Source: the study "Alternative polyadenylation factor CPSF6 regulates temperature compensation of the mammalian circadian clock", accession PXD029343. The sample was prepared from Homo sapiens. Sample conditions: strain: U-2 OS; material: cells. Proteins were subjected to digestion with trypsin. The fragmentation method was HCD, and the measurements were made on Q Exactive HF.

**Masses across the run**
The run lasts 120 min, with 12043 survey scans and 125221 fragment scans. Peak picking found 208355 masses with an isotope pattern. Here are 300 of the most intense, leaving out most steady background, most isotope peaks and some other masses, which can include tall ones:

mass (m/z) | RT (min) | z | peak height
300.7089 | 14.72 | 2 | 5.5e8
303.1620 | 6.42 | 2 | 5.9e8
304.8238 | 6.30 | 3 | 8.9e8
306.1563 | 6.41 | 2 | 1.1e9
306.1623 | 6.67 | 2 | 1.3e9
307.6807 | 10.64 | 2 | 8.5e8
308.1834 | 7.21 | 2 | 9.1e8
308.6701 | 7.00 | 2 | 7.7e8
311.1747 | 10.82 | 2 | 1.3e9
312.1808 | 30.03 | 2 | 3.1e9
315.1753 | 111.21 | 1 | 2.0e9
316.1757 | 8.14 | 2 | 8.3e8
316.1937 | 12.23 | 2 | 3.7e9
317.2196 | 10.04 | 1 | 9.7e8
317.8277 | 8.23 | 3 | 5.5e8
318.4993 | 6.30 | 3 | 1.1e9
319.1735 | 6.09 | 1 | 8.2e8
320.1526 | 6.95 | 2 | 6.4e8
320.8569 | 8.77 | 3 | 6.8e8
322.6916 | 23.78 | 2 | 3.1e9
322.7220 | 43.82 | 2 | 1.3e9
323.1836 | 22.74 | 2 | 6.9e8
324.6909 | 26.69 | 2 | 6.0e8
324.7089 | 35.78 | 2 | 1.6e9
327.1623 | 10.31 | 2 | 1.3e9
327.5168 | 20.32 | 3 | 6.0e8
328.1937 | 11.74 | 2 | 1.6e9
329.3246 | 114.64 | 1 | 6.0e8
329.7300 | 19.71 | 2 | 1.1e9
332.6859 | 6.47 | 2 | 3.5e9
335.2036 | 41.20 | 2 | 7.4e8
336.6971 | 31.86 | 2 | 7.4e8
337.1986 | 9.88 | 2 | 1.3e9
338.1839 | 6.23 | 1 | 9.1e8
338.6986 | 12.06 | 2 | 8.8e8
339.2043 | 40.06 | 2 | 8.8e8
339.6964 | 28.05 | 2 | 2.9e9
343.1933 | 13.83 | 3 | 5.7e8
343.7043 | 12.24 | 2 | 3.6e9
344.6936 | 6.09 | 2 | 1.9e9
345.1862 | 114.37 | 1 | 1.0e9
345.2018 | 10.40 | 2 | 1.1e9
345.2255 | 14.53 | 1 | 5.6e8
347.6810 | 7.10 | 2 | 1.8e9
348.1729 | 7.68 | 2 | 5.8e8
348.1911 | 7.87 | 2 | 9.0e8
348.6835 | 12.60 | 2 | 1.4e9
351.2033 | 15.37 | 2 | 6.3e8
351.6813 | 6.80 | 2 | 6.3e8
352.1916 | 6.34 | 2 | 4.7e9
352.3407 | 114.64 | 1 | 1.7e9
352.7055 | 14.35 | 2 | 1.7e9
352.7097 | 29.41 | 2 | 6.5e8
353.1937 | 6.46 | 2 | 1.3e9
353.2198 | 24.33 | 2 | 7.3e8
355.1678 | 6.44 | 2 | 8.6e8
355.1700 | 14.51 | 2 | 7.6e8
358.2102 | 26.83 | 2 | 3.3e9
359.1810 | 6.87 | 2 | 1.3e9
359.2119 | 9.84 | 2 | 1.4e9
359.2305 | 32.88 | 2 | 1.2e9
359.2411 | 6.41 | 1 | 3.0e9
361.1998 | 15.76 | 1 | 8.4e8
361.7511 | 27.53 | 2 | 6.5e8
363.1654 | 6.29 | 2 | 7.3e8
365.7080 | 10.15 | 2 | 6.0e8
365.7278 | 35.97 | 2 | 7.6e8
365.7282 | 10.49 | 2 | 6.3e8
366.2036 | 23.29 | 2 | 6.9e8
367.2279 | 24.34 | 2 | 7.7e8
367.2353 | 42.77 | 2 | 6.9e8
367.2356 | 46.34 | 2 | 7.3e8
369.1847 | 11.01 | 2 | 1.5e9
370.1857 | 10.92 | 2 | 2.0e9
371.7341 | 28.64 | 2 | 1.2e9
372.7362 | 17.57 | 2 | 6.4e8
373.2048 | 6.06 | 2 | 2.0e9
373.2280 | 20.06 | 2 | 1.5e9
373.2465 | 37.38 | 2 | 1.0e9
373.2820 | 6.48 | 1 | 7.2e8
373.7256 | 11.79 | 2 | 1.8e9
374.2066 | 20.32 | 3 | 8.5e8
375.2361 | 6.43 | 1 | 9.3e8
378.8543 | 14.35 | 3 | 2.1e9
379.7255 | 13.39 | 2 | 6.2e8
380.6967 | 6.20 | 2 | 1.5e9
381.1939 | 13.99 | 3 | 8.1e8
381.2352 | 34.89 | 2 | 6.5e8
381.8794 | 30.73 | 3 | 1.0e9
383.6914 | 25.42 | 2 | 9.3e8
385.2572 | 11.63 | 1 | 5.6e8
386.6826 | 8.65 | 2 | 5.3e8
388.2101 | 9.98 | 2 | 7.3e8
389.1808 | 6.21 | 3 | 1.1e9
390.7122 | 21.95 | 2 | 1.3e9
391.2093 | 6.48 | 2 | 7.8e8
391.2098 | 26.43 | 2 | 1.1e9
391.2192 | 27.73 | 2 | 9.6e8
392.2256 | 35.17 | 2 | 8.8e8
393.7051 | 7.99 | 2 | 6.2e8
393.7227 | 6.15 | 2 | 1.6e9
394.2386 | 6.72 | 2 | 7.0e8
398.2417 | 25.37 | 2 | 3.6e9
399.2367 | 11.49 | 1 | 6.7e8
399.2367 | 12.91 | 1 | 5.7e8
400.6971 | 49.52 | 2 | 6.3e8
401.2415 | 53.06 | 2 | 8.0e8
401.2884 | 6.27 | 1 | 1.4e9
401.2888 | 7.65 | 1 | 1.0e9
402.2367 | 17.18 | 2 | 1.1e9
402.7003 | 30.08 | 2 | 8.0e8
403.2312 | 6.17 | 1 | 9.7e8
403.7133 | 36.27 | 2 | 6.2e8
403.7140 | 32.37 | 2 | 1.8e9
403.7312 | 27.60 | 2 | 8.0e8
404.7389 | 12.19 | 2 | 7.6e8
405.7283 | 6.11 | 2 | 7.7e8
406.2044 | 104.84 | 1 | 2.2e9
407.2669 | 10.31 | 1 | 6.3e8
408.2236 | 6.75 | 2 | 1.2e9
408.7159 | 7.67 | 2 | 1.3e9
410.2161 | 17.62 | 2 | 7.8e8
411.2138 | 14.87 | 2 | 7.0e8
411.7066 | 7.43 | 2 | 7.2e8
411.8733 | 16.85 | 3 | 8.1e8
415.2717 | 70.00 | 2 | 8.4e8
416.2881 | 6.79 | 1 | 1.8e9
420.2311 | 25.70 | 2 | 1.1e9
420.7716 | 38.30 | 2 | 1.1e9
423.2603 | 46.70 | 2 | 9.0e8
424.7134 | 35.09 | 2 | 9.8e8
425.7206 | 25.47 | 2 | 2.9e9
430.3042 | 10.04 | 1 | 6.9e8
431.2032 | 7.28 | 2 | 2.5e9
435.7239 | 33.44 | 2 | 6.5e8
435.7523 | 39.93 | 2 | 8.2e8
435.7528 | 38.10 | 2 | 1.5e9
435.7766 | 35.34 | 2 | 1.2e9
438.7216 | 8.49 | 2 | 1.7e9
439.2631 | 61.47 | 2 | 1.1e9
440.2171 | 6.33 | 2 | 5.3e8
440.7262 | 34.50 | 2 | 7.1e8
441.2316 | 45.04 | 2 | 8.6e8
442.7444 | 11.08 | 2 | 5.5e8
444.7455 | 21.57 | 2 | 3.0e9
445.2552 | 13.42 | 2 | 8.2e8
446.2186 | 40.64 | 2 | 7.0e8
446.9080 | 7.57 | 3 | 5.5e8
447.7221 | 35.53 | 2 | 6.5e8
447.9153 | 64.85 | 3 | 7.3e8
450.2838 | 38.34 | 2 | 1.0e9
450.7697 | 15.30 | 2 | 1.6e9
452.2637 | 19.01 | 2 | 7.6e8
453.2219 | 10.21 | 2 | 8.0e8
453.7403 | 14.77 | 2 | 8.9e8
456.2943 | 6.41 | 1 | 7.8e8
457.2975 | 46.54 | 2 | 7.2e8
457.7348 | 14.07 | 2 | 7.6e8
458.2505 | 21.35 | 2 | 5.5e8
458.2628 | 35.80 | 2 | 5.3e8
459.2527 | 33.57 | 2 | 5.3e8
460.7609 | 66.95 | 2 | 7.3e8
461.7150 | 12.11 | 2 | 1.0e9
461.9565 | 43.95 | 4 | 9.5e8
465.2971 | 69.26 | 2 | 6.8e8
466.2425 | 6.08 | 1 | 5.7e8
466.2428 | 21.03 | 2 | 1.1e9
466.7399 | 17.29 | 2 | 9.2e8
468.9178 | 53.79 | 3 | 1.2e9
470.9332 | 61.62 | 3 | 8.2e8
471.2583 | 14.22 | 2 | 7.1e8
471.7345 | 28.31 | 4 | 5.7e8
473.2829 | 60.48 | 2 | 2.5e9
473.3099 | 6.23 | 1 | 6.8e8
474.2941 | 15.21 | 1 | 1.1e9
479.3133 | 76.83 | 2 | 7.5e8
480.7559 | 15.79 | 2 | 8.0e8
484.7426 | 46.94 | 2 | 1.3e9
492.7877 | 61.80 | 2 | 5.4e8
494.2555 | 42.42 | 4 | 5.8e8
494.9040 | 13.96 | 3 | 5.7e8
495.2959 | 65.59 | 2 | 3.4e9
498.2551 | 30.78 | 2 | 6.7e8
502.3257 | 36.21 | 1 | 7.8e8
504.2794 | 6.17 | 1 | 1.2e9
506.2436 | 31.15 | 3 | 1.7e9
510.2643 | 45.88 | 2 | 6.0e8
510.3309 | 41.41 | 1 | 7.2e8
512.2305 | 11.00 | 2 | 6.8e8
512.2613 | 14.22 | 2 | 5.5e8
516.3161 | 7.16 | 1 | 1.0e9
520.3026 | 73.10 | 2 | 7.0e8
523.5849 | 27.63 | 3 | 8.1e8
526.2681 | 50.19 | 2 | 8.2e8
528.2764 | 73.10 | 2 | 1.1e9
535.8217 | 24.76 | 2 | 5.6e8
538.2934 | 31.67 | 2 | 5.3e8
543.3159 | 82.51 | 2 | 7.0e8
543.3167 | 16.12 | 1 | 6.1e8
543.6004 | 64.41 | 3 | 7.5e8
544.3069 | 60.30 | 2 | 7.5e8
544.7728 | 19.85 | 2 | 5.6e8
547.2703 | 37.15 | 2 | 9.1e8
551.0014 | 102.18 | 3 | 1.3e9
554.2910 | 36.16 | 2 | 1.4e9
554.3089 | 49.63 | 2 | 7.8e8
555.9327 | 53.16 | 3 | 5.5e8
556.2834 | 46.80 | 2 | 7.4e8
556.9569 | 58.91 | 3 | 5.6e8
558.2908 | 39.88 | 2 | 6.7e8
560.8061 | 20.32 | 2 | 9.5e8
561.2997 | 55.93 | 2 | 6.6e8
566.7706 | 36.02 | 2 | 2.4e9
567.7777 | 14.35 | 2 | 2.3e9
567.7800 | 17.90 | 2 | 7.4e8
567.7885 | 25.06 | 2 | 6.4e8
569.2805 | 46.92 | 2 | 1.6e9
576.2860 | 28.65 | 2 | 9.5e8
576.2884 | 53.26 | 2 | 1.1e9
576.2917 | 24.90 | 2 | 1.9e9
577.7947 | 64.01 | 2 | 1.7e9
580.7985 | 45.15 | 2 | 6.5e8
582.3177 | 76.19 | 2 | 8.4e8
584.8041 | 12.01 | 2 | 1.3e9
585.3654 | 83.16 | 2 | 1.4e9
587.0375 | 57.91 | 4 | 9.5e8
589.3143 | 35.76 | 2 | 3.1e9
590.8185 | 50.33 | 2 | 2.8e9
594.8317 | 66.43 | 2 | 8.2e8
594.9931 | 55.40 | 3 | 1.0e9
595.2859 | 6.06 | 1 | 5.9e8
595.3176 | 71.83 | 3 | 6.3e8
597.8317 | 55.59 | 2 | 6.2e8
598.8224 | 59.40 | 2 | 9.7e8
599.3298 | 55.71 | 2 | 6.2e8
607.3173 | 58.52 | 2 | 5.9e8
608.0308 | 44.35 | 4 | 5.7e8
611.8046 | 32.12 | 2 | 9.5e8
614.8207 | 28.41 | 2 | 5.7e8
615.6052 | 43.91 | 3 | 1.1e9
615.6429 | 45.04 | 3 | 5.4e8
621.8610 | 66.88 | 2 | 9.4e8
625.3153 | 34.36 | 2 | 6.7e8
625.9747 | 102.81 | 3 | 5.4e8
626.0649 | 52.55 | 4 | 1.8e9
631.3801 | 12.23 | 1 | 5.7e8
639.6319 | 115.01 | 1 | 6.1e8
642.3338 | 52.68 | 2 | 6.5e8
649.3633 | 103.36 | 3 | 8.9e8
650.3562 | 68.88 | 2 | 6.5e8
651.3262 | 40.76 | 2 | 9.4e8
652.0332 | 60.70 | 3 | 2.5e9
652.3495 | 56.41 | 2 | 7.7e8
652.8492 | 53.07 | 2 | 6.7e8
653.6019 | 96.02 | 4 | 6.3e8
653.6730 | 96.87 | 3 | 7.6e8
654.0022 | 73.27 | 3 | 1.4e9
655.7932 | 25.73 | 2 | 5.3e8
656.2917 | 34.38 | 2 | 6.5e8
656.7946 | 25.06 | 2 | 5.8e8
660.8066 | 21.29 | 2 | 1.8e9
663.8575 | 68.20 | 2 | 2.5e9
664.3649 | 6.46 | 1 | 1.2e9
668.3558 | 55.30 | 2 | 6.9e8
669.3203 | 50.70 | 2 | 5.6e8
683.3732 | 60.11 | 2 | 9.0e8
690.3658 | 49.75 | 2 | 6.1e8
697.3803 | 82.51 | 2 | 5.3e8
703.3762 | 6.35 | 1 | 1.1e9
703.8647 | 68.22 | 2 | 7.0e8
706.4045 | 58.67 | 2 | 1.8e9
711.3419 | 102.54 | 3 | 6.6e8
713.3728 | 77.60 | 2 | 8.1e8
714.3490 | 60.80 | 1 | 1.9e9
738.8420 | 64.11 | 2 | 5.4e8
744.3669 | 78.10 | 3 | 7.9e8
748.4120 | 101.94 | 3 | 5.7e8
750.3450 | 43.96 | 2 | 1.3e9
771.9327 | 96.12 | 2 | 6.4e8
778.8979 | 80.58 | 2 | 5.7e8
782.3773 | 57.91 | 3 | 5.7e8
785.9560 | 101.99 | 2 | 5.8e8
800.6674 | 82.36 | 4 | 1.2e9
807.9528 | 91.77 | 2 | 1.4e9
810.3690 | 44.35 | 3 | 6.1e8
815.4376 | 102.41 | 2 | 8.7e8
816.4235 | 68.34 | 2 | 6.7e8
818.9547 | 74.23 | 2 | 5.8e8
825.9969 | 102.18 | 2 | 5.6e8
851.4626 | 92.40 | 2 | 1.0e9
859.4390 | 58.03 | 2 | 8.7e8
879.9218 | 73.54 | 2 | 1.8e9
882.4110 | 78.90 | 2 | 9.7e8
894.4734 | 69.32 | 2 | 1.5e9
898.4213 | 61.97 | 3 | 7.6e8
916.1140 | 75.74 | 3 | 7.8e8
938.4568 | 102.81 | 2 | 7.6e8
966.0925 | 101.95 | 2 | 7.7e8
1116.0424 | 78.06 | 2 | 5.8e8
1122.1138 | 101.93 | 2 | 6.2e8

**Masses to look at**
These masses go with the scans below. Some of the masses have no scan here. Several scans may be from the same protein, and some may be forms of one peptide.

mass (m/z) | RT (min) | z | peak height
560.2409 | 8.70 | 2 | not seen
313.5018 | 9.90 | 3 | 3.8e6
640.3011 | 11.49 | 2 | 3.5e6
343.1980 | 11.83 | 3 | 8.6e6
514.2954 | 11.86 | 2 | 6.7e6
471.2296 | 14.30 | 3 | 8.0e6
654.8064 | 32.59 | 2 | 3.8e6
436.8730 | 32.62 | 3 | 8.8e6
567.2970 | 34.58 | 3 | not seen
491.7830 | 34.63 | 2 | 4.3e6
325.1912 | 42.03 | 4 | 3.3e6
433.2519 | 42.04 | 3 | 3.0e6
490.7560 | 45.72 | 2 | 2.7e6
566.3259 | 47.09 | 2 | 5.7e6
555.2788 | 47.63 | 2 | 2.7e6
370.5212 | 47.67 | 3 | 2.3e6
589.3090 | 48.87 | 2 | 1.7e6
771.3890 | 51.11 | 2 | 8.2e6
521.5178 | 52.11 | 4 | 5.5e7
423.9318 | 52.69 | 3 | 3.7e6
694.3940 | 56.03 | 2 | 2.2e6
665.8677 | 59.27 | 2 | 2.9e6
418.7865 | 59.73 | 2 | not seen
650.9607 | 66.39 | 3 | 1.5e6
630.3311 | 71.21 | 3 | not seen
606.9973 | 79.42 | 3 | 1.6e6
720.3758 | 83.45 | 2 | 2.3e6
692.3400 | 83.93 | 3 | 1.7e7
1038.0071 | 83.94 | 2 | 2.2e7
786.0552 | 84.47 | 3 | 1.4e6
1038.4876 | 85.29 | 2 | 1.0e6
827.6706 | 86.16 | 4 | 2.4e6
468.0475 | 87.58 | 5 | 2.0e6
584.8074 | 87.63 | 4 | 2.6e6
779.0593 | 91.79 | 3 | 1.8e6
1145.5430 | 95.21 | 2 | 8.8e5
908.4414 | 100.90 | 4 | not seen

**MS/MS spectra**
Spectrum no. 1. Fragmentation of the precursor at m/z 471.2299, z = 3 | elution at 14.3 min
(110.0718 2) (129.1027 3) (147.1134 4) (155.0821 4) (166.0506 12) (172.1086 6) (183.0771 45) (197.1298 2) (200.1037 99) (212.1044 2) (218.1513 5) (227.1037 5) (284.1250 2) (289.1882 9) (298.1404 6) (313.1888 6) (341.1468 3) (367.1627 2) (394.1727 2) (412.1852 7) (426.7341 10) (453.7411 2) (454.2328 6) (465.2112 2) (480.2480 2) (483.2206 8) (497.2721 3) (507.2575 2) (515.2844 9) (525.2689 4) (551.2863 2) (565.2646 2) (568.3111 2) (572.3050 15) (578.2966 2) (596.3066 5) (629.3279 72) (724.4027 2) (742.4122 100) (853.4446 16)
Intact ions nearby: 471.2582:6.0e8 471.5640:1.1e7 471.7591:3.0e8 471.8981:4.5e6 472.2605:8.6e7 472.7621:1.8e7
Assignments: y1-H2O 129.1027, y1 147.1134, parent-H2O+++ 465.2112, b4-H2O 497.2721, y4 507.2575, b4 515.2844, b5 629.3279
Putative peptide: KEEKNM[+15.9949]EVNM[+15.9949]K
Conf.: 75%
Apparently also in the isolation window: AQLGGPEAAK/2 at m/z 471.26, with b2 200.1037, y2 218.1513, y3 289.1882, b3 313.1888, y6 572.3050, y8 742.4122

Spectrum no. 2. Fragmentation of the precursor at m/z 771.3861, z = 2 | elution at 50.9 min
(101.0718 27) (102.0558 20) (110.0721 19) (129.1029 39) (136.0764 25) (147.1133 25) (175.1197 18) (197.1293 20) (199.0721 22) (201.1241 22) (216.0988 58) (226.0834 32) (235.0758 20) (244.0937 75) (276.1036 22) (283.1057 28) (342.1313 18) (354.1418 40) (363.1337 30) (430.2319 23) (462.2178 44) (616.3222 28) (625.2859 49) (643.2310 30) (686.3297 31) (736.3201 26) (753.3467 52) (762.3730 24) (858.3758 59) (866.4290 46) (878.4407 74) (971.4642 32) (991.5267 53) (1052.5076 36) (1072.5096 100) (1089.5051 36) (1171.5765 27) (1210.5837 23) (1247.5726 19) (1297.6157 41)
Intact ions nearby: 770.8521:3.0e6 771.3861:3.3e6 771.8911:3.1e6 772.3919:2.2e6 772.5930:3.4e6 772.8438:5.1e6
Assignments: imm. Q 101.0718, imm. E 102.0558, imm. H 110.0721, parent-H2O++ 762.3730, b8 878.4407, b9 991.5267
Putative peptide: LQHVEDGVLSM[+15.9949]QVA
Conf.: 45%

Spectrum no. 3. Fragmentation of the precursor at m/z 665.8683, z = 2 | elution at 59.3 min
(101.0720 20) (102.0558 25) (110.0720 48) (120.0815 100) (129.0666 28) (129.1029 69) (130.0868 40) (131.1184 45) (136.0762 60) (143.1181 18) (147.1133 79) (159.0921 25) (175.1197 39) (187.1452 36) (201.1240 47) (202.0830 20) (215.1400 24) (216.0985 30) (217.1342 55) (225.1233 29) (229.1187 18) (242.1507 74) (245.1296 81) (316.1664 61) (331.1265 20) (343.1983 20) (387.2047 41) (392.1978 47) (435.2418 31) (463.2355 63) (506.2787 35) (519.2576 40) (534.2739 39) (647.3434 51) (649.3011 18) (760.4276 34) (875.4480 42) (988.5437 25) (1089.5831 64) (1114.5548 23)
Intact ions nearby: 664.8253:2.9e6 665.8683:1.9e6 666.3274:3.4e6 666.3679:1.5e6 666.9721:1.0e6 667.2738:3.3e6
Assignments: imm. Q 101.0720, imm. E 102.0558, y1-H2O 129.1029, y1-NH3 130.0868, y1 147.1133, b2-NH3 225.1233, b2 242.1507, b3 343.1983, y6 647.3434, y7 760.4276, y8 875.4480, y9 988.5437, y10 1089.5831
Putative peptide: LQTLDIGSNLEK
Conf.: 99%

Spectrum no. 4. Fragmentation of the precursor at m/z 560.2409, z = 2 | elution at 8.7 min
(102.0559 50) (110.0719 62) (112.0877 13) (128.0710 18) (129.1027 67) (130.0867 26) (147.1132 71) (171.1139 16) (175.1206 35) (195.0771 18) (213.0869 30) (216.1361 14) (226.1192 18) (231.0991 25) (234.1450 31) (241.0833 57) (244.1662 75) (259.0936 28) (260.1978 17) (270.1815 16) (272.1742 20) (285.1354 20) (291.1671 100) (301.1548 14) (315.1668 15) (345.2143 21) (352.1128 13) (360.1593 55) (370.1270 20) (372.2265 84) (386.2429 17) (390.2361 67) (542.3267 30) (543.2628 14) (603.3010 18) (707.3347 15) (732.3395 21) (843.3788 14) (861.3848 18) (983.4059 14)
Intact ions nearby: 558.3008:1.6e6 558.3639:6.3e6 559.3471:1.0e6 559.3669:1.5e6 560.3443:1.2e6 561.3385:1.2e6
Assignments: a1 102.0559, y1-H2O 129.1027, y1-NH3 130.0867, y1 147.1132, a2 231.0991, b2-H2O 241.0833, y2 244.1662, b2 259.0936, y3 345.2143, b3-H2O 370.1270, y5 603.3010, y6 732.3395, y7-H2O 843.3788, y7 861.3848
Putative peptide: EEEEEETPK
Conf.: 99%

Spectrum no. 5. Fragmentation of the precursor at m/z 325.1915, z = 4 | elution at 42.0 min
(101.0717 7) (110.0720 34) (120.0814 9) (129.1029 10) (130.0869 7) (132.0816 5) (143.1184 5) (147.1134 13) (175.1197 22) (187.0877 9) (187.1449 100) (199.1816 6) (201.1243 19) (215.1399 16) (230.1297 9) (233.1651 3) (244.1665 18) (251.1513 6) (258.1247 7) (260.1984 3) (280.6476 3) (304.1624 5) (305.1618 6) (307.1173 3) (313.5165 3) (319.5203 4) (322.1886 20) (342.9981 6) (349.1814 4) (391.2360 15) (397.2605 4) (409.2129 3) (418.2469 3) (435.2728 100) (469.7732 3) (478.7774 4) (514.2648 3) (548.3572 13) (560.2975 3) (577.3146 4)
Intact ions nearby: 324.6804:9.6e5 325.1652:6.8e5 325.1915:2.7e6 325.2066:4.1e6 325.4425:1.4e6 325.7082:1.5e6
Assignments: imm. H 110.0720, y1-H2O 129.1029, y1-NH3 130.0869, y1 147.1134, a2 201.1243, y2 260.1984, y8+++ 319.5203, y3 397.2605, y8-H2O++ 469.7732, y8++ 478.7774
Putative peptide: LDIHTLAHHLK
Conf.: 90%

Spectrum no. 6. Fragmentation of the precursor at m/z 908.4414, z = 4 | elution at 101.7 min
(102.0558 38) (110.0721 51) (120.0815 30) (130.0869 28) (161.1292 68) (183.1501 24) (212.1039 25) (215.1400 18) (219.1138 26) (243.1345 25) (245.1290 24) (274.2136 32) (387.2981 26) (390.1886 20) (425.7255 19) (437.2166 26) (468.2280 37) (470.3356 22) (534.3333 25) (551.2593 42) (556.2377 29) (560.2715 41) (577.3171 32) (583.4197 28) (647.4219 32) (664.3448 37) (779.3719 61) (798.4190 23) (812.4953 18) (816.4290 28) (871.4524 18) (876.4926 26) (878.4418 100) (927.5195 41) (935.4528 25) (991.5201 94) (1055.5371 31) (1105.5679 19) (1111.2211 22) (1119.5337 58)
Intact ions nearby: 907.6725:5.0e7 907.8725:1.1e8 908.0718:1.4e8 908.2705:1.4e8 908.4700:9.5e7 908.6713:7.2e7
Assignments: imm. E 102.0558, imm. H 110.0721, imm. F 120.0815, y1-NH3 130.0869, y7++ 468.2280, y9++ 560.2715, y4 577.3171, b8-H2O 798.4190, b8 816.4290, y7-CH4SO 871.4524, y7 935.4528, y9-CH4SO 1055.5371, y9 1119.5337
Putative peptide: IGYNPATVPFVPISGWHGDNM[+15.9949]LEPSPNM[+15.9949]PWFK
Conf.: 60%

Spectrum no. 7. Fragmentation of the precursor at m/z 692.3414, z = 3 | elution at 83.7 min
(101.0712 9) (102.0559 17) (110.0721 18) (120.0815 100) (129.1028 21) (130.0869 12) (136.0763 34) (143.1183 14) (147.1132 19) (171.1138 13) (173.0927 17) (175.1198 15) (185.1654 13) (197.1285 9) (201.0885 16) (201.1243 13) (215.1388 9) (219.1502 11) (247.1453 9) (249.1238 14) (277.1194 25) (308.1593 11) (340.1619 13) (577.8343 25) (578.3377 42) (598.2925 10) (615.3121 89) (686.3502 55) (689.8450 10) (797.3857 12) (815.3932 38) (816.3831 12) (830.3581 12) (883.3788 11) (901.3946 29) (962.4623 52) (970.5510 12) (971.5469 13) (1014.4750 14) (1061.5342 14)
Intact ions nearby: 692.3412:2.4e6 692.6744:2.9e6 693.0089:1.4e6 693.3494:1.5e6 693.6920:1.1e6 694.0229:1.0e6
Assignments: imm. Q 101.0712, imm. E 102.0559, imm. F 120.0815, y1-H2O 129.1028, y1-NH3 130.0869, y1 147.1132, a2 173.0927, int(TL-H2O) 197.1285, b2 201.0885, int(TL) 215.1388, int(VF-CO) 219.1502, int(VF) 247.1453, int(FE-CO) 249.1238, int(FE) 277.1194, y5++ 308.1593, int(PNQ) 340.1619, y5-NH3 598.2925, y5 615.3121, y6 686.3502, y7-H2O 797.3857, y7 815.3932, b8 830.3581, b9-H2O 883.3788, b9 901.3946, y8 962.4623, b10 1014.4750, y9 1061.5342
Putative peptide: AEDNADTLALVFEAPNQEK
Conf.: 99%

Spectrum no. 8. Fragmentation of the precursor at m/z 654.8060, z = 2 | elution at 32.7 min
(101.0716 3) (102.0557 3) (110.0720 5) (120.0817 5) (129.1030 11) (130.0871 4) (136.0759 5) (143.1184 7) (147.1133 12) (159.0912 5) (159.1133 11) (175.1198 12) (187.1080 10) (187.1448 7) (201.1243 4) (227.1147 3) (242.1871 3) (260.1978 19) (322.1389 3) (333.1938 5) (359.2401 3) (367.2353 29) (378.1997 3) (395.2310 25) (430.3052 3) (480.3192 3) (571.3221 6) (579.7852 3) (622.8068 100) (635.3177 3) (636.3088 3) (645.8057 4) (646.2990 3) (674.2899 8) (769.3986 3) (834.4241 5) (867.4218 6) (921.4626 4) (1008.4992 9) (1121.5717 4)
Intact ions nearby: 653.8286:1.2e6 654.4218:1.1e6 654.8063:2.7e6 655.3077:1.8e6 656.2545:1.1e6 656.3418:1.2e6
Assignments: imm. E 102.0557, imm. W 159.0912, y1 175.1198, b2-NH3 227.1147, y3 359.2401, y5-CH4SO 571.3221, parent-CH4SO++ 622.8068, y5 635.3177, parent-H2O++ 645.8057, parent-NH3++ 646.2990, b5 674.2899
Putative peptide: SREWDM[+15.9949]EALR
Conf.: 90%

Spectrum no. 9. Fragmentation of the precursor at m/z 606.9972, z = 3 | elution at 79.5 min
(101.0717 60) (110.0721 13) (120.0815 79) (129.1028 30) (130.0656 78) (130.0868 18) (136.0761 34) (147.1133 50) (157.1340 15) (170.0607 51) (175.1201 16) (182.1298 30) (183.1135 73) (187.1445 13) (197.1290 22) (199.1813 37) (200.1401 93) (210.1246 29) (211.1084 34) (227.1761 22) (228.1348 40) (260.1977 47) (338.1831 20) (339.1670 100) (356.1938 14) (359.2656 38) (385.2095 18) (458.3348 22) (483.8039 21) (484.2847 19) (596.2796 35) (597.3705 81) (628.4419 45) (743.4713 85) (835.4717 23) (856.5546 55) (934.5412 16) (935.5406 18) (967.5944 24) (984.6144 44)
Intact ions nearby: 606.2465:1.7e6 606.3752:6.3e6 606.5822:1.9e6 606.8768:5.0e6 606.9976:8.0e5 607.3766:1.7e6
Assignments: imm. F 120.0815, y1-H2O 129.1028, y1-NH3 130.0868, y1 147.1133
Putative peptide: PGM[+15.9949]VVTFAPVNITTEVK
Conf.: 25%

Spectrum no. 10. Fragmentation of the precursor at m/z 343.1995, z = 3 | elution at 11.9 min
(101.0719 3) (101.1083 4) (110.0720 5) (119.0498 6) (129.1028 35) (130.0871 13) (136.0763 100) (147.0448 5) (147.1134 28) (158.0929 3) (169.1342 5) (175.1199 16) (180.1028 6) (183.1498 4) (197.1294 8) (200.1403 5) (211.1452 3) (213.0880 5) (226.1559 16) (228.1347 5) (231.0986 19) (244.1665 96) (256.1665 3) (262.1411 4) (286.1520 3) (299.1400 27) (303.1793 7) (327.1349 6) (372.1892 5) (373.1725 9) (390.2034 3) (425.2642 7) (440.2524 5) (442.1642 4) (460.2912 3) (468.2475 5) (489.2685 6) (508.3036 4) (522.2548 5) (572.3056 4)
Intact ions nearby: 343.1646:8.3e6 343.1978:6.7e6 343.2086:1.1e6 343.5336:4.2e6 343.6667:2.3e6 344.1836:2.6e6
Assignments: imm. Q 101.0719, imm. K 101.1083, y1-H2O 129.1028, y1-NH3 130.0871, y1 147.1134, b2-NH3 211.1452, y2 262.1411, y3-H2O 372.1892, y3-NH3 373.1725, y3 390.2034, b4 440.2524, y4 489.2685
Putative peptide: VKPDVVQDK
Conf.: 99%

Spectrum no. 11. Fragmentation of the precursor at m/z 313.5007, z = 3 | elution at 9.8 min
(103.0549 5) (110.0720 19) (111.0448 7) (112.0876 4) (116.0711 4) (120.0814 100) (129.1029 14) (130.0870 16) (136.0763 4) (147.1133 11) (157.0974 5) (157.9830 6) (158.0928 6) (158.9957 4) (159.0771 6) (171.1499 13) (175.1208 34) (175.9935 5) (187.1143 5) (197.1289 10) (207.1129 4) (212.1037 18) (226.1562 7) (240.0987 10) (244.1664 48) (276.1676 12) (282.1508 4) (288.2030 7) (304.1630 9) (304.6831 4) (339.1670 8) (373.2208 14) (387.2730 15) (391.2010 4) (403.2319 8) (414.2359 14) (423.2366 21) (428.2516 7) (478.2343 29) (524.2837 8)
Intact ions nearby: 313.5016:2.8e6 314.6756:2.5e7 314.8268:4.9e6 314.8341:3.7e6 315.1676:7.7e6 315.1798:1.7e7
Assignments: none
Putative peptide: no reliable match

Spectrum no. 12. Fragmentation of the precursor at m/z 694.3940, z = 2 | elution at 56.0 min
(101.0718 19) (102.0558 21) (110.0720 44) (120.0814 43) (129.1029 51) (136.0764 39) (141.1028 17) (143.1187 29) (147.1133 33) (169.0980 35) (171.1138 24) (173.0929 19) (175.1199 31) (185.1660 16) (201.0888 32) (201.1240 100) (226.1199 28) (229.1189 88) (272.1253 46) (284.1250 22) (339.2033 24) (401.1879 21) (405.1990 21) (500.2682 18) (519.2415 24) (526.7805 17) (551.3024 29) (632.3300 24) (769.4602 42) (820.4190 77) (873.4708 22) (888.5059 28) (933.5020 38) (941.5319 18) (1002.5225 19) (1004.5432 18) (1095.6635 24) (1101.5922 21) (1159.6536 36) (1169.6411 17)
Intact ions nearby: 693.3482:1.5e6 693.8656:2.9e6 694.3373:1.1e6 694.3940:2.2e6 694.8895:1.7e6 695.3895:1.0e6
Assignments: y1-H2O 102.0558, a2 201.1240, b2 229.1189, int(PGM[+15.9949]V) 401.1879, b5 500.2682, b10-H2O++ 526.7805, b7 769.4602, y8 888.5059, y11-CH4SO 1095.6635, y11 1159.6536, b11 1169.6411
Putative peptide: VETGILRPGM[+15.9949]VVT
Conf.: 35%

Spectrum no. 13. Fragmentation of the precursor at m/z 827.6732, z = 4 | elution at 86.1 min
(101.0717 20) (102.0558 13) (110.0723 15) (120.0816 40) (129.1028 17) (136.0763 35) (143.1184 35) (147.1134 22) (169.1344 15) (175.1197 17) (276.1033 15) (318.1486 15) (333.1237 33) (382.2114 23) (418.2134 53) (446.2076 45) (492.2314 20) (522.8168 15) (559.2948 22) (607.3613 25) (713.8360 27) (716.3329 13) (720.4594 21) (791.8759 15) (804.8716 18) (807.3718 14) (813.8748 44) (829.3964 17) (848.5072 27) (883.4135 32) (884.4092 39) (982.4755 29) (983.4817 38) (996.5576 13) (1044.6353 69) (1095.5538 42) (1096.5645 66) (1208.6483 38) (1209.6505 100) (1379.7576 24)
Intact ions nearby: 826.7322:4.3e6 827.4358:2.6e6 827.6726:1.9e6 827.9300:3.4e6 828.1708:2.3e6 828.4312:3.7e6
Assignments: imm. Q 101.0717, imm. E 102.0558, imm. F 120.0816, y1 175.1197, y9++ 522.8168, y5 607.3613, b13++ 716.3329, y7 848.5072, y9 1044.6353
Putative peptide: LSQTSNVDKEEEAVTIEM[+15.9949]NEPVQLTFALR
Conf.: 60%
Apparently also in the isolation window: GAM[+15.9949]GIILVYDITDEK/2 at m/z 827.43, with y1 147.1134, b3 276.1033, b4 333.1237, b5 446.2076, y4 492.2314, b6 559.2948, y7 883.4135, y8 982.4755, y10 1208.6483

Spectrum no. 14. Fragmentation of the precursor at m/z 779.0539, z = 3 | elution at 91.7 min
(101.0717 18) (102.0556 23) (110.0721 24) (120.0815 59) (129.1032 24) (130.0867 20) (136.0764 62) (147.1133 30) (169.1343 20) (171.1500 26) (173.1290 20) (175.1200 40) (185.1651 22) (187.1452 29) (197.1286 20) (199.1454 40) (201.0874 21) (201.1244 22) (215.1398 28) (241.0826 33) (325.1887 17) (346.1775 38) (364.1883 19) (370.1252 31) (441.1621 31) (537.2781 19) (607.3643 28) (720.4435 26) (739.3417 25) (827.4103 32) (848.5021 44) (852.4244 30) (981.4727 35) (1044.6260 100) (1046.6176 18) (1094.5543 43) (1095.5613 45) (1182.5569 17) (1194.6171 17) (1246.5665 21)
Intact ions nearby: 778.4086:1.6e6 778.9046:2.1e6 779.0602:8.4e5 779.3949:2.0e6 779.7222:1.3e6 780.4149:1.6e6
Assignments: imm. Q 101.0717, a1 102.0556, imm. F 120.0815, y1 175.1200, b2-H2O 241.0826, int(PVQ) 325.1887, b3-H2O 370.1252, b4-H2O 441.1621, y5 607.3643, y6 720.4435, y7 848.5021, y9 1044.6260, y19-H2O++ 1094.5543
Putative peptide: EEEAVTIEM[+15.9949]NEPVQLTFALR
Conf.: 90%
Apparently also in the isolation window: YSLVLELSDSGAFR/2 at m/z 778.91, with b3 364.1883, y5 537.2781, y7 739.3417, y8 852.4244, y9 981.4727

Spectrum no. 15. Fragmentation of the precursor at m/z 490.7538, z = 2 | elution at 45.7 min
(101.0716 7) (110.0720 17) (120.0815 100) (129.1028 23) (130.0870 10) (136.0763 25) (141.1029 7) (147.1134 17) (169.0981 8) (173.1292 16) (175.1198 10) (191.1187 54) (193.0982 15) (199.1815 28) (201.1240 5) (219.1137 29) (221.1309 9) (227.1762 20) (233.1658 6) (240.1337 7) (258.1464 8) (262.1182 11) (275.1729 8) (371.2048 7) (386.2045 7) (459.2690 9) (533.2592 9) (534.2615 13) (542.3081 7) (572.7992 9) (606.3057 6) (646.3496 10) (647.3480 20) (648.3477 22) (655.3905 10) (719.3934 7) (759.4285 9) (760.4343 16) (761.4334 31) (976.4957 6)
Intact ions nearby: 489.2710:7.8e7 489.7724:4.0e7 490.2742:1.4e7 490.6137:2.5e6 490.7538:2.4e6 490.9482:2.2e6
Assignments: imm. Q 101.0716, imm. F 120.0815, y1 175.1198, b2 262.1182, y4 459.2690, y5-CH4SO 542.3081, y5 606.3057, y6-CH4SO 655.3905, y6 719.3934
Putative peptide: FNLM[+15.9949]QVGR
Conf.: 99%

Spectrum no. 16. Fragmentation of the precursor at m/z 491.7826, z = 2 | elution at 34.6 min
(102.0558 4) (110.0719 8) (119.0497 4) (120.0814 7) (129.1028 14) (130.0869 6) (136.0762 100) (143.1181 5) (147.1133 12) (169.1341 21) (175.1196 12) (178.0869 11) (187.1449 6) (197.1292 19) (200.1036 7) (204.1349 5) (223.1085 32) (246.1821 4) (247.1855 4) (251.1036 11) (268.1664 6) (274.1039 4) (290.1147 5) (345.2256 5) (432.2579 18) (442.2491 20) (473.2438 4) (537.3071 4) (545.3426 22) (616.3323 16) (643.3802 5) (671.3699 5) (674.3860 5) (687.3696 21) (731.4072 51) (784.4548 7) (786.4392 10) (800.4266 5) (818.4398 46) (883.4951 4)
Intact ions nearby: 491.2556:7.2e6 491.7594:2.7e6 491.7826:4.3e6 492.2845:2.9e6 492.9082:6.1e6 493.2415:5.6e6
Assignments: y1-H2O 129.1028, y1-NH3 130.0869, y1 147.1133, a2 169.1341, b2 197.1292, y2 204.1349, int(PVA) 268.1664, y9++ 442.2491, y6 616.3323, y7 687.3696, y8 786.4392, b9-H2O 818.4398, y9 883.4951
Putative peptide: VPVAPDSIGK
Conf.: 99%

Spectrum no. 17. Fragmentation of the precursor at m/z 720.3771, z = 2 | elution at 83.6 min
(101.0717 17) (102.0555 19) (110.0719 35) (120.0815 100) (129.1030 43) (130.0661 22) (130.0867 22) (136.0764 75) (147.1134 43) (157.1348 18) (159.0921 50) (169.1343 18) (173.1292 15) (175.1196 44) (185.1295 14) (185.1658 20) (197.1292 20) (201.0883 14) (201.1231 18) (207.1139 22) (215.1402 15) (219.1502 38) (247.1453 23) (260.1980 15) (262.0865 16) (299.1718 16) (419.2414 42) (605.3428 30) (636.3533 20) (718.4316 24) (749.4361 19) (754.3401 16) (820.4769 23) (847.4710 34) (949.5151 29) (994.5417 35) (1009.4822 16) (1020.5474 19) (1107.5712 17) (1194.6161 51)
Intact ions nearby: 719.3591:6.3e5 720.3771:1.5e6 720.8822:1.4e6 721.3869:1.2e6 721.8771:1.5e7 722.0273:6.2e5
Assignments: imm. E 102.0555, imm. F 120.0815, a2 157.1348, y1 175.1196, b2 185.1295, b3 299.1718, y3 419.2414, y5 605.3428, y6 718.4316, y7 847.4710, y8 994.5417
Putative peptide: IANM[+15.9949]FELSVPFR
Conf.: 99%

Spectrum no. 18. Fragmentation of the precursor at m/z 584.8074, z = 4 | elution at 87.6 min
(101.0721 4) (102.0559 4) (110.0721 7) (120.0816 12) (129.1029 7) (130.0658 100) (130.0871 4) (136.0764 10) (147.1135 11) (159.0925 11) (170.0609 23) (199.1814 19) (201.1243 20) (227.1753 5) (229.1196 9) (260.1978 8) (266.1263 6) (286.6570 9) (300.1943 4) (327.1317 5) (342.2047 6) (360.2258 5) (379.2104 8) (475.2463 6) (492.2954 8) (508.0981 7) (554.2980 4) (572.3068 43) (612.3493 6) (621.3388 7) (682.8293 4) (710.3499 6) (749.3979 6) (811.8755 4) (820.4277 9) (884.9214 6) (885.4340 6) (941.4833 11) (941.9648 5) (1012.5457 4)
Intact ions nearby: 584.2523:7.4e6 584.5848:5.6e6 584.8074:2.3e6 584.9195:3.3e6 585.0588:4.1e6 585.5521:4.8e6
Assignments: imm. E 102.0559, imm. H 110.0721, y1-H2O 129.1029, y1-NH3 130.0871, imm. Y 136.0764, y1 147.1135, a2 199.1814, b2 227.1753, y2 260.1978, b3 342.2047, y14++ 884.9214
Putative peptide: ILDILEYIHEHEYVHGDIK
Conf.: 90%
Apparently also in the isolation window: HQILEQAVEDYAETVHQLSK/4 at m/z 585.30, with b2 266.1263, b3 379.2104, b4 492.2954, y5 612.3493, b5 621.3388, b6 749.3979, y9 1012.5457

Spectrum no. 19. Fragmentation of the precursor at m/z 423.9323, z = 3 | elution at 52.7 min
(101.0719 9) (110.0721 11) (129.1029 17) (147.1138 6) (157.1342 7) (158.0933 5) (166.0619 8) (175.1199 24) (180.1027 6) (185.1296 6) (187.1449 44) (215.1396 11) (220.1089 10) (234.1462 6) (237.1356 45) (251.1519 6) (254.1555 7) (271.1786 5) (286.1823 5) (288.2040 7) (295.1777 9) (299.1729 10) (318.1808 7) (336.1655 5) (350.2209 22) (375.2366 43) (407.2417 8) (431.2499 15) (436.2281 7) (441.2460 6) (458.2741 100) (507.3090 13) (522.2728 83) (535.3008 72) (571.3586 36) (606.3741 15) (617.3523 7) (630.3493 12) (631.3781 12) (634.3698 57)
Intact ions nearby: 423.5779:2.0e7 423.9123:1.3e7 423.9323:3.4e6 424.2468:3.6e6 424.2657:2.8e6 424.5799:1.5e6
Assignments: y1-H2O 129.1029, y1 147.1138, a2 187.1449, b2 215.1396, y2 234.1462, y6 630.3493
Putative peptide: TLALIKPDAISK
Conf.: 90%
Apparently also in the isolation window: VHIGQVIM[+15.9949]SIR/3 at m/z 423.58, with y1 175.1199, b2 237.1356, y2 288.2040, b3 350.2209, y3 375.2366, b4 407.2417, y4 522.2728, b5 535.3008, b6 634.3698

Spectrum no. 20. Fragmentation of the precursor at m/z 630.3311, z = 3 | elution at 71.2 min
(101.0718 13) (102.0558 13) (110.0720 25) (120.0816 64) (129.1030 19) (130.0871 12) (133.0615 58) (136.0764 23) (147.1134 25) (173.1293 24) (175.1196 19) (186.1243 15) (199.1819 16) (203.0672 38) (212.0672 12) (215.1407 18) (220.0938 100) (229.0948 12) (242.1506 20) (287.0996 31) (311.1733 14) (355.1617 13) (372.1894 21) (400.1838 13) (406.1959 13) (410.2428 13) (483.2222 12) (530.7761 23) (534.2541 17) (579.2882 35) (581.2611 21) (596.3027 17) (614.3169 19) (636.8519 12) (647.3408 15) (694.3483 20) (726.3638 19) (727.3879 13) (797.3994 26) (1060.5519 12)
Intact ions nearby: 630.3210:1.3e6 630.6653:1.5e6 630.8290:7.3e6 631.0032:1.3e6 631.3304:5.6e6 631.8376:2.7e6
Assignments: imm. Q 101.0718, imm. E 102.0558, imm. H 110.0720, imm. F 120.0816, y1-H2O 129.1030, y1-NH3 130.0871, y1 147.1134, b5 579.2882, y5 581.2611, y6 694.3483, b6 726.3638, b7 797.3994
Putative peptide: HLAEQFAVGEIITDM[+15.9949]AK
Conf.: 90%

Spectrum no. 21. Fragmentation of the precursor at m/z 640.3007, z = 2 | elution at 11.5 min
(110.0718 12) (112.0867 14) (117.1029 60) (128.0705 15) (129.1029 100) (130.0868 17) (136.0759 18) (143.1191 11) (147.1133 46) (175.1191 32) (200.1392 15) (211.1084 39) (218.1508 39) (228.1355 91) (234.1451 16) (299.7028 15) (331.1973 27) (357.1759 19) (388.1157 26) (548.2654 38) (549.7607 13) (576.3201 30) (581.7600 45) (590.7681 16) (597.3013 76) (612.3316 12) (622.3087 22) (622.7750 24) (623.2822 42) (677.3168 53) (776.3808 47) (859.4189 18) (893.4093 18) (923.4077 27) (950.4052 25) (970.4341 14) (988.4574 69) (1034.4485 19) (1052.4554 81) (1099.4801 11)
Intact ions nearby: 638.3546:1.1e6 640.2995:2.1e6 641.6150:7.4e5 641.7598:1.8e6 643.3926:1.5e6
Assignments: y1-H2O 129.1029, y1-NH3 130.0868, y1 147.1133, a2 200.1392, b2-NH3 211.1084, y2 218.1508, b2 228.1355, b3 357.1759, y5 548.2654, y10-H2O++ 581.7600, y10++ 590.7681, y6 677.3168, y7 776.3808, y8-CH4SO 859.4189, y8 923.4077, y9-CH4SO 988.4574, y9-H2O 1034.4485, y9 1052.4554
Putative peptide: VQEM[+15.9949]VESNEAK
Conf.: 99%

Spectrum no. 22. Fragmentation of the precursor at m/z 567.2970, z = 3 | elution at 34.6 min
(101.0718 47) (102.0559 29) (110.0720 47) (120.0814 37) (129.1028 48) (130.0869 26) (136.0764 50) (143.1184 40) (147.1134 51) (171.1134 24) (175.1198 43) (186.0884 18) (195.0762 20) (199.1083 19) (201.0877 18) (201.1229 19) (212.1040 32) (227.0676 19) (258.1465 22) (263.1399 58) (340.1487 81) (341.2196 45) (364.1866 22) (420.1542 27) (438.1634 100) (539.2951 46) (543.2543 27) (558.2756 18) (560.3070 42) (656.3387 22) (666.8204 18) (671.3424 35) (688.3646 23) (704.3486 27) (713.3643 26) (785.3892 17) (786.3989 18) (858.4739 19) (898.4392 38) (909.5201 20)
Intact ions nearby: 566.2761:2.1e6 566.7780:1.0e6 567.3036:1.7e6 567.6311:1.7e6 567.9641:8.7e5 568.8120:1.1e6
Assignments: a1 101.0718, imm. E 102.0559, y1-H2O 129.1028, y1-NH3 130.0869, y1 147.1134, y2-NH3 258.1465, b4 543.2543, y5 560.3070, b5 656.3387, y6-NH3 671.3424, y6 688.3646, b13-NH3++ 704.3486, b6 713.3643, y8 858.4739, b8 898.4392
Putative peptide: QREELGQGLQGVEQK selected as M+1
Conf.: 90%

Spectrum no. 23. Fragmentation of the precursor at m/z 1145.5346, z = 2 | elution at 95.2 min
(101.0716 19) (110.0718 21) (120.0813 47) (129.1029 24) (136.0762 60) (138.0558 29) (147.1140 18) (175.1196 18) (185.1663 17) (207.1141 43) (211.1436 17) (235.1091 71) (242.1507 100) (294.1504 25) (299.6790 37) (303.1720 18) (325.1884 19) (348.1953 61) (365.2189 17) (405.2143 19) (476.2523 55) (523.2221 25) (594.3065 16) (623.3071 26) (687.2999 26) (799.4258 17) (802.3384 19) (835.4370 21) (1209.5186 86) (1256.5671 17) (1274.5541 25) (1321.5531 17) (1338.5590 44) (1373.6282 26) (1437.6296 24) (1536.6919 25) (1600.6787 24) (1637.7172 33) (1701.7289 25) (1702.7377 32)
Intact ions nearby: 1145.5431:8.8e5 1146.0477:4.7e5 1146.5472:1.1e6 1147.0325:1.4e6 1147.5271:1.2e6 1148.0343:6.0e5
Assignments: imm. Q 101.0716, imm. F 120.0813, y1-H2O 129.1029, imm. Y 136.0762, y1 147.1140, a2 207.1141, b2 235.1091, int(IQ) 242.1507, y2 294.1504, b3 348.1953, int(YIQ) 405.2143, b4 476.2523, int(PYFD) 523.2221, y5-CH4SO 623.3071, y5 687.2999, y6 802.3384, b7-H2O 835.4370, y9 1209.5186, y10-NH3 1321.5531, y10 1338.5590, y11-CH4SO 1373.6282, y11 1437.6296, y12-CH4SO 1536.6919, y12 1600.6787, y13 1701.7289, y13 isotope 1702.7377
Putative peptide: AYIQITYVEPYFDTYEM[+15.9949]K
Conf.: 99%

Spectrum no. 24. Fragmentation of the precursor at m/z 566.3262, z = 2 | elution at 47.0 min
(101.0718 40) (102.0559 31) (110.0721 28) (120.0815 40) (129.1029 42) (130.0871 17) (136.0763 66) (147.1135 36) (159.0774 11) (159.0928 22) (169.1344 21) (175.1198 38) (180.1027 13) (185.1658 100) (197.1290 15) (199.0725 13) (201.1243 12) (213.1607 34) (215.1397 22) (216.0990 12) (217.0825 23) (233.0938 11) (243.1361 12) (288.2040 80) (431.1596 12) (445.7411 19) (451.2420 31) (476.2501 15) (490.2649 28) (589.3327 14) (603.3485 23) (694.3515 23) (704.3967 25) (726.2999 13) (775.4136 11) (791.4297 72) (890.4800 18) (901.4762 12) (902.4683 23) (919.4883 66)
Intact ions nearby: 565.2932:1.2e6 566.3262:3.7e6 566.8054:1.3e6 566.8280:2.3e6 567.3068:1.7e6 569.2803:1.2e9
Assignments: imm. Q 101.0718, y1 175.1198, a2 185.1658, int(TL-H2O) 197.1290, int(LS) 201.1243, b2 213.1607, int(TL) 215.1397, int(QS) 216.0990, y2 288.2040, y8-H2O++ 451.2420, y4 490.2649, y5 603.3485, y6 704.3967, y7 791.4297, y8-H2O 901.4762, y8-NH3 902.4683, y8 919.4883
Putative peptide: LVQSTLSDLR
Conf.: 99%

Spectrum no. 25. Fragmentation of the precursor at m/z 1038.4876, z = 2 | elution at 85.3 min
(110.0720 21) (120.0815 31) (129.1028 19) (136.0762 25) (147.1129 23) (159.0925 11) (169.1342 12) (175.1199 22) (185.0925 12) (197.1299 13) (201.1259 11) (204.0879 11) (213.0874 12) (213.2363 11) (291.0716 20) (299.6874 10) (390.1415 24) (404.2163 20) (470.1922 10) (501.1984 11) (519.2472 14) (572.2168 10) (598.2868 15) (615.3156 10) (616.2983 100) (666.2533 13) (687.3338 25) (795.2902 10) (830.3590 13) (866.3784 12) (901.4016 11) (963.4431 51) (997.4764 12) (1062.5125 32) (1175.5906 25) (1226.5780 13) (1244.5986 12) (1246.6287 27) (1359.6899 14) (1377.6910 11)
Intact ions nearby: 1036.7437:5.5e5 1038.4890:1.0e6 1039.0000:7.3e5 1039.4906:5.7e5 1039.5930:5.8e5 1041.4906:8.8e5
Against scan 7, the neutral mass is about 0.96 Da heavier. The peaks in common include scan 7's b8, b9 and y1. Shifted by that mass: that scan's y9 to 1062.5125.
Assignments: imm. F 120.0815, y1-H2O 129.1028, y1 147.1129, int(PN[+0.9840]-CO) 185.0925, int(PN[+0.9840]) 213.0874, y3 404.2163, int(PN[+0.9840]QE) 470.1922, b5 501.1984, y4 519.2472, y5-H2O 598.2868, y11-NH3++ 615.3156, y5 616.2983, y6 687.3338, b8 830.3590, b9 901.4016, y8 963.4431, y9 1062.5125, y10 1175.5906, y11 1246.6287, y12 1359.6899
Putative peptide: AEDNADTLALVFEAPN[+0.9840]QEK
Conf.: 90%

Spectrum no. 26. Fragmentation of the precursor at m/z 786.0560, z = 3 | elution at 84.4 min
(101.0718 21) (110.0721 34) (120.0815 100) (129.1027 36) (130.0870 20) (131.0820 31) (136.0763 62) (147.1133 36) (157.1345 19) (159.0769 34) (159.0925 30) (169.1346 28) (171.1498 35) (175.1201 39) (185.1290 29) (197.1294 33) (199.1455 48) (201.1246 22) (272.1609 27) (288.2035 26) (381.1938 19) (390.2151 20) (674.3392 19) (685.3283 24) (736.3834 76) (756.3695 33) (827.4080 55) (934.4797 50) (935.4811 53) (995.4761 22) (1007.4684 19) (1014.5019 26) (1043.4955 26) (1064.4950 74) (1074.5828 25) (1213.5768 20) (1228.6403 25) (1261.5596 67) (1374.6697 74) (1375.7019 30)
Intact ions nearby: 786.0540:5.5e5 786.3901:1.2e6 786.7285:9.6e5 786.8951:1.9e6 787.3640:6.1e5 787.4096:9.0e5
Assignments: imm. H 110.0721, y1-H2O 129.1027, y1-NH3 130.0870, a2 131.0820, imm. Y 136.0763, y1 147.1133, b2 159.0769, imm. W 159.0925, b3 272.1609, y3 390.2151, y17++ 1007.4684, y8 1014.5019, y10 1228.6403
Putative peptide: SALAM[+15.9949]ADSDHLTIYNAYLGWK
Conf.: 90%

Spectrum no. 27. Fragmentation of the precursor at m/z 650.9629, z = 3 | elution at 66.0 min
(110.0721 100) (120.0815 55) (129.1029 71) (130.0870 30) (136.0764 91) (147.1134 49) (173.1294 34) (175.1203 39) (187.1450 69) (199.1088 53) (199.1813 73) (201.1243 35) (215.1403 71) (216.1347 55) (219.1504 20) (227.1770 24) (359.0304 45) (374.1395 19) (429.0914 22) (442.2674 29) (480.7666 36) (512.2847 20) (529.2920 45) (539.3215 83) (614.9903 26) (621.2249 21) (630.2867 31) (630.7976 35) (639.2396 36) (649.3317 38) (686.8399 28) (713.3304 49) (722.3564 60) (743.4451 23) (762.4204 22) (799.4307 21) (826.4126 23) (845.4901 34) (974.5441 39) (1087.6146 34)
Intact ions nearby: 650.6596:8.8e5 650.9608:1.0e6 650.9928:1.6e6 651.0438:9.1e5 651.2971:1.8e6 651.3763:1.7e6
Assignments: imm. H 110.0721, imm. Y 136.0764, y1 175.1203, int(PEM[+15.9949]) 374.1395, b5-H2O 621.2249, b5 639.2396, y5-CH4SO 649.3317, y5 713.3304, y6 826.4126
Putative peptide: EHQEDPEM[+15.9949]LIDLM[+15.9949]YR
Conf.: 90%

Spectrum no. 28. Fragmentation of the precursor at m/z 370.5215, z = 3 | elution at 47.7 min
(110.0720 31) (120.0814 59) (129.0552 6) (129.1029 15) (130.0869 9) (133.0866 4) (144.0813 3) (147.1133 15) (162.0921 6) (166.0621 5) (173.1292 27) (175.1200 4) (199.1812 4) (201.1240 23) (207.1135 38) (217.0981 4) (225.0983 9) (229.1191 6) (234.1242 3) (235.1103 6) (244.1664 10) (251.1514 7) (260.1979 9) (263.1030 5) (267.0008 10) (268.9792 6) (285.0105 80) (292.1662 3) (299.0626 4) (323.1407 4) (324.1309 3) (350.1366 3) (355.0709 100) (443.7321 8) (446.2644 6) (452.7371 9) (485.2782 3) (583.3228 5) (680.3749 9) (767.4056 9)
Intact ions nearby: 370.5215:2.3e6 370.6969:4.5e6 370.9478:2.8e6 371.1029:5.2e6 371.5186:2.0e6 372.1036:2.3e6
Assignments: imm. H 110.0720, imm. F 120.0814, y1-H2O 129.1029, y1-NH3 130.0869, y1 147.1133, a2 173.1292, b2 201.1240, y2 244.1664
Putative peptide: SIM[+15.9949]SFFHPK
Conf.: 90%
Apparently also in the isolation window: SFDLIHSPHGELK/4 at m/z 370.70, with y2 260.1979, b3 350.1366, y4 446.2644, y5 583.3228, y6 680.3749, y7 767.4056

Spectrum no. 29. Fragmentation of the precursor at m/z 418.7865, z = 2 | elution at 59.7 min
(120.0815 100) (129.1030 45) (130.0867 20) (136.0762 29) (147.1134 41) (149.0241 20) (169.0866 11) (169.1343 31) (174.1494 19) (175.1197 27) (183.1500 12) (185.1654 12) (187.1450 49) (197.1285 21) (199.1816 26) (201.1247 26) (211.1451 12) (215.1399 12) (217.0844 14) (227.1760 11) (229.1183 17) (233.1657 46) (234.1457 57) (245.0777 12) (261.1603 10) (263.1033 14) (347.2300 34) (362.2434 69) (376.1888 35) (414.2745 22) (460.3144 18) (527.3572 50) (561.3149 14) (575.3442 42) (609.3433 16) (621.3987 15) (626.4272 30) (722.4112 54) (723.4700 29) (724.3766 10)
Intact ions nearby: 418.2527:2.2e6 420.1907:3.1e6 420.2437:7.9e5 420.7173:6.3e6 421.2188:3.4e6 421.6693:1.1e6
Assignments: y1-H2O 129.1030, y1-NH3 130.0867, y1 147.1134, a2 183.1500, b2 211.1451, y7++ 362.2434, y4 414.2745, y5 527.3572, y6 626.4272
Putative peptide: IPVIGPLK
Conf.: 99%

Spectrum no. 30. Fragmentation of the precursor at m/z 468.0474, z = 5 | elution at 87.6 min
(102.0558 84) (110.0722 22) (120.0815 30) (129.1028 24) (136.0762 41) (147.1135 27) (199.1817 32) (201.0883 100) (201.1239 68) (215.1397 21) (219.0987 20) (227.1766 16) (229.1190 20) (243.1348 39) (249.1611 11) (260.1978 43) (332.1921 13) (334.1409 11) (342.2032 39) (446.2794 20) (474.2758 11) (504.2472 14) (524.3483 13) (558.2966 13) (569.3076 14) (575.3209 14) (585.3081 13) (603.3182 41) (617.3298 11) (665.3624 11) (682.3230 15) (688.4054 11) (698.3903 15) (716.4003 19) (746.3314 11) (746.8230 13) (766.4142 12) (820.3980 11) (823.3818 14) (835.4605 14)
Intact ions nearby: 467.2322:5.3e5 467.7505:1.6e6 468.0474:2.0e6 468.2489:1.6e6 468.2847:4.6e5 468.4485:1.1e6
The same neutral mass as scan 18, at another charge and at about the same time. Recurring here: scan 18's b2, b3, y1 and y2.
Assignments: imm. E 102.0558, imm. H 110.0722, y1-H2O 129.1028, imm. Y 136.0762, y1 147.1135, a2 199.1817, b2 227.1766, y2 260.1978, b3 342.2032, y5 569.3076, y11++ 682.3230, y13++ 820.3980
Putative peptide: ILDILEYIHEHEYVHGDIK
Conf.: 90%

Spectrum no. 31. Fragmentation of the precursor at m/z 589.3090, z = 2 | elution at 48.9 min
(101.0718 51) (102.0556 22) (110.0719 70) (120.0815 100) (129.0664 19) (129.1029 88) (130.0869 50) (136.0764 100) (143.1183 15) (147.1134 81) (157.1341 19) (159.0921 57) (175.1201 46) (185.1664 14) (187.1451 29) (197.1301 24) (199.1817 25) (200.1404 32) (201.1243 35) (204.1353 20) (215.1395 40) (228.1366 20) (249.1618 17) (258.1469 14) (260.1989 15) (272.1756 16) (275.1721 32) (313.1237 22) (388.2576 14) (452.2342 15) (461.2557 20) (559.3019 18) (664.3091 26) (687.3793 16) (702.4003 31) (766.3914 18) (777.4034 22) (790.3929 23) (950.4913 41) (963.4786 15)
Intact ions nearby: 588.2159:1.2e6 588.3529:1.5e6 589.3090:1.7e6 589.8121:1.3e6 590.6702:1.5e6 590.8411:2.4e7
Assignments: imm. Q 101.0718, y1-H2O 129.1029, y1-NH3 130.0869, y1 147.1134, imm. W 159.0921, a2 187.1451, b2-H2O 197.1301, y2 204.1353, b2 215.1395, y3-NH3 258.1469, y3 275.1721, y6 664.3091, y7 777.4034, y8 963.4786
Putative peptide: LTWLQNM[+15.9949]AGK
Conf.: 99%

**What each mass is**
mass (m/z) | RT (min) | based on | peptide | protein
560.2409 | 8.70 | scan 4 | EEEEEETPK | LIG1
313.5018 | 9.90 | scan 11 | unknown | -
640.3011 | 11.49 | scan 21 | VQEM[+15.9949]VESNEAK | GAPVD1
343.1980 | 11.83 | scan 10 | VKPDVVQDK | RRP15
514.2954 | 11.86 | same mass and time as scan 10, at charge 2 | VKPDVVQDK | RRP15
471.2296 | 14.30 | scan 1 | KEEKNM[+15.9949]EVNM[+15.9949]K (uncertain) | DHX29, if the peptide is right
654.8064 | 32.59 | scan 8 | SREWDM[+15.9949]EALR | CKAP4
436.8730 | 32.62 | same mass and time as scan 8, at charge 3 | SREWDM[+15.9949]EALR | CKAP4
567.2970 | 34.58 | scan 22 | QREELGQGLQGVEQK selected as M+1 | CKAP4
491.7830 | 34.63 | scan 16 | VPVAPDSIGK | PEX13
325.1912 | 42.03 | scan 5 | LDIHTLAHHLK | GAPVD1
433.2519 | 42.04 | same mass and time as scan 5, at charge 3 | LDIHTLAHHLK | GAPVD1
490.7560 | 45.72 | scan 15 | FNLM[+15.9949]QVGR | GAPVD1
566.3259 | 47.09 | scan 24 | LVQSTLSDLR | SRXN1
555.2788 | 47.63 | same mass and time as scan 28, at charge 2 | SIM[+15.9949]SFFHPK | LIG1
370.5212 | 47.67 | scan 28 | SIM[+15.9949]SFFHPK | LIG1
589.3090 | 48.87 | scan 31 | LTWLQNM[+15.9949]AGK | DOCK7 (or a close relative)
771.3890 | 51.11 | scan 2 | LQHVEDGVLSM[+15.9949]QVA (only a guess) | CKAP4, if the peptide is right
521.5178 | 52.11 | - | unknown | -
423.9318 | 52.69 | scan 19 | TLALIKPDAISK | NME7
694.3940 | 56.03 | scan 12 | VETGILRPGM[+15.9949]VVT (only a guess) | EEF1A2, if the peptide is right
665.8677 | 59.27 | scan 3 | LQTLDIGSNLEK | EHBP1
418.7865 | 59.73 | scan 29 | IPVIGPLK | PLA2G15
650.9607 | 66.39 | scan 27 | EHQEDPEM[+15.9949]LIDLM[+15.9949]YR | DOCK7 (or a close relative)
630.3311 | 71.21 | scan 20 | HLAEQFAVGEIITDM[+15.9949]AK | VRK1
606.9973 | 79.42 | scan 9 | PGM[+15.9949]VVTFAPVNITTEVK (only a guess) | EEF1A2, if the peptide is right
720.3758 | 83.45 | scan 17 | IANM[+15.9949]FELSVPFR | DOCK7
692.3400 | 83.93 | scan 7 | AEDNADTLALVFEAPNQEK | PCNA
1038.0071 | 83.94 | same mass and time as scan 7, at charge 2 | AEDNADTLALVFEAPNQEK | PCNA
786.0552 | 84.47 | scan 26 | SALAM[+15.9949]ADSDHLTIYNAYLGWK | DHX29
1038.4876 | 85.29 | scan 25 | AEDNADTLALVFEAPN[+0.9840]QEK | PCNA
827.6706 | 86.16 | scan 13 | LSQTSNVDKEEEAVTIEM[+15.9949]NEPVQLTFALR (uncertain) | PCNA, if the peptide is right
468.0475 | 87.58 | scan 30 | ILDILEYIHEHEYVHGDIK | VRK1
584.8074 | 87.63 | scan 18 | ILDILEYIHEHEYVHGDIK | VRK1
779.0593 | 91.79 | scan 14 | EEEAVTIEM[+15.9949]NEPVQLTFALR | PCNA
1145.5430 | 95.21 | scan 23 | AYIQITYVEPYFDTYEM[+15.9949]K | DOCK7
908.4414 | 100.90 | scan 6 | IGYNPATVPFVPISGWHGDNM[+15.9949]LEPSPNM[+15.9949]PWFK (uncertain) | EEF1A2, if the peptide is right

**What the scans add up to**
- Scans 4 and 28: 2 peptides of DNA ligase 1 (LIG1, P18858). These scans cover residues 4-12 and 153-161 of its 919 residues.
- Scans 5, 15 and 21: 3 peptides of GTPase-activating protein and VPS9 domain-containing protein 1 (GAPVD1, Q14C86). These scans cover residues 4-14, 247-257 and 339-346 of its 1478 residues.
- Scans 7, 14 and 25: 2 peptides of Proliferating cell nuclear antigen (PCNA, P12004). These scans cover residues 92-110 and 191-210 of its 261 residues. Scan 13 may belong here too.
- Scans 8 and 22: 2 peptides of Cytoskeleton-associated protein 4 (CKAP4, Q07065). These scans cover residues 147-161 and 302-311 of its 602 residues. Scan 2 may belong here too.
- Scans 17, 23, 27 and 31: 4 peptides of Dedicator of cytokinesis protein 7 (DOCK7, Q96N67). These scans cover residues 1170-1181, 1661-1675, 1688-1697 and 1909-1926 of its 2140 residues. 2 of the peptides could also come from a close relative.
- Scans 18, 20 and 30: 2 peptides of Serine/threonine-protein kinase VRK1 (VRK1, Q99986). These scans cover residues 18-34 and 161-179 of its 396 residues.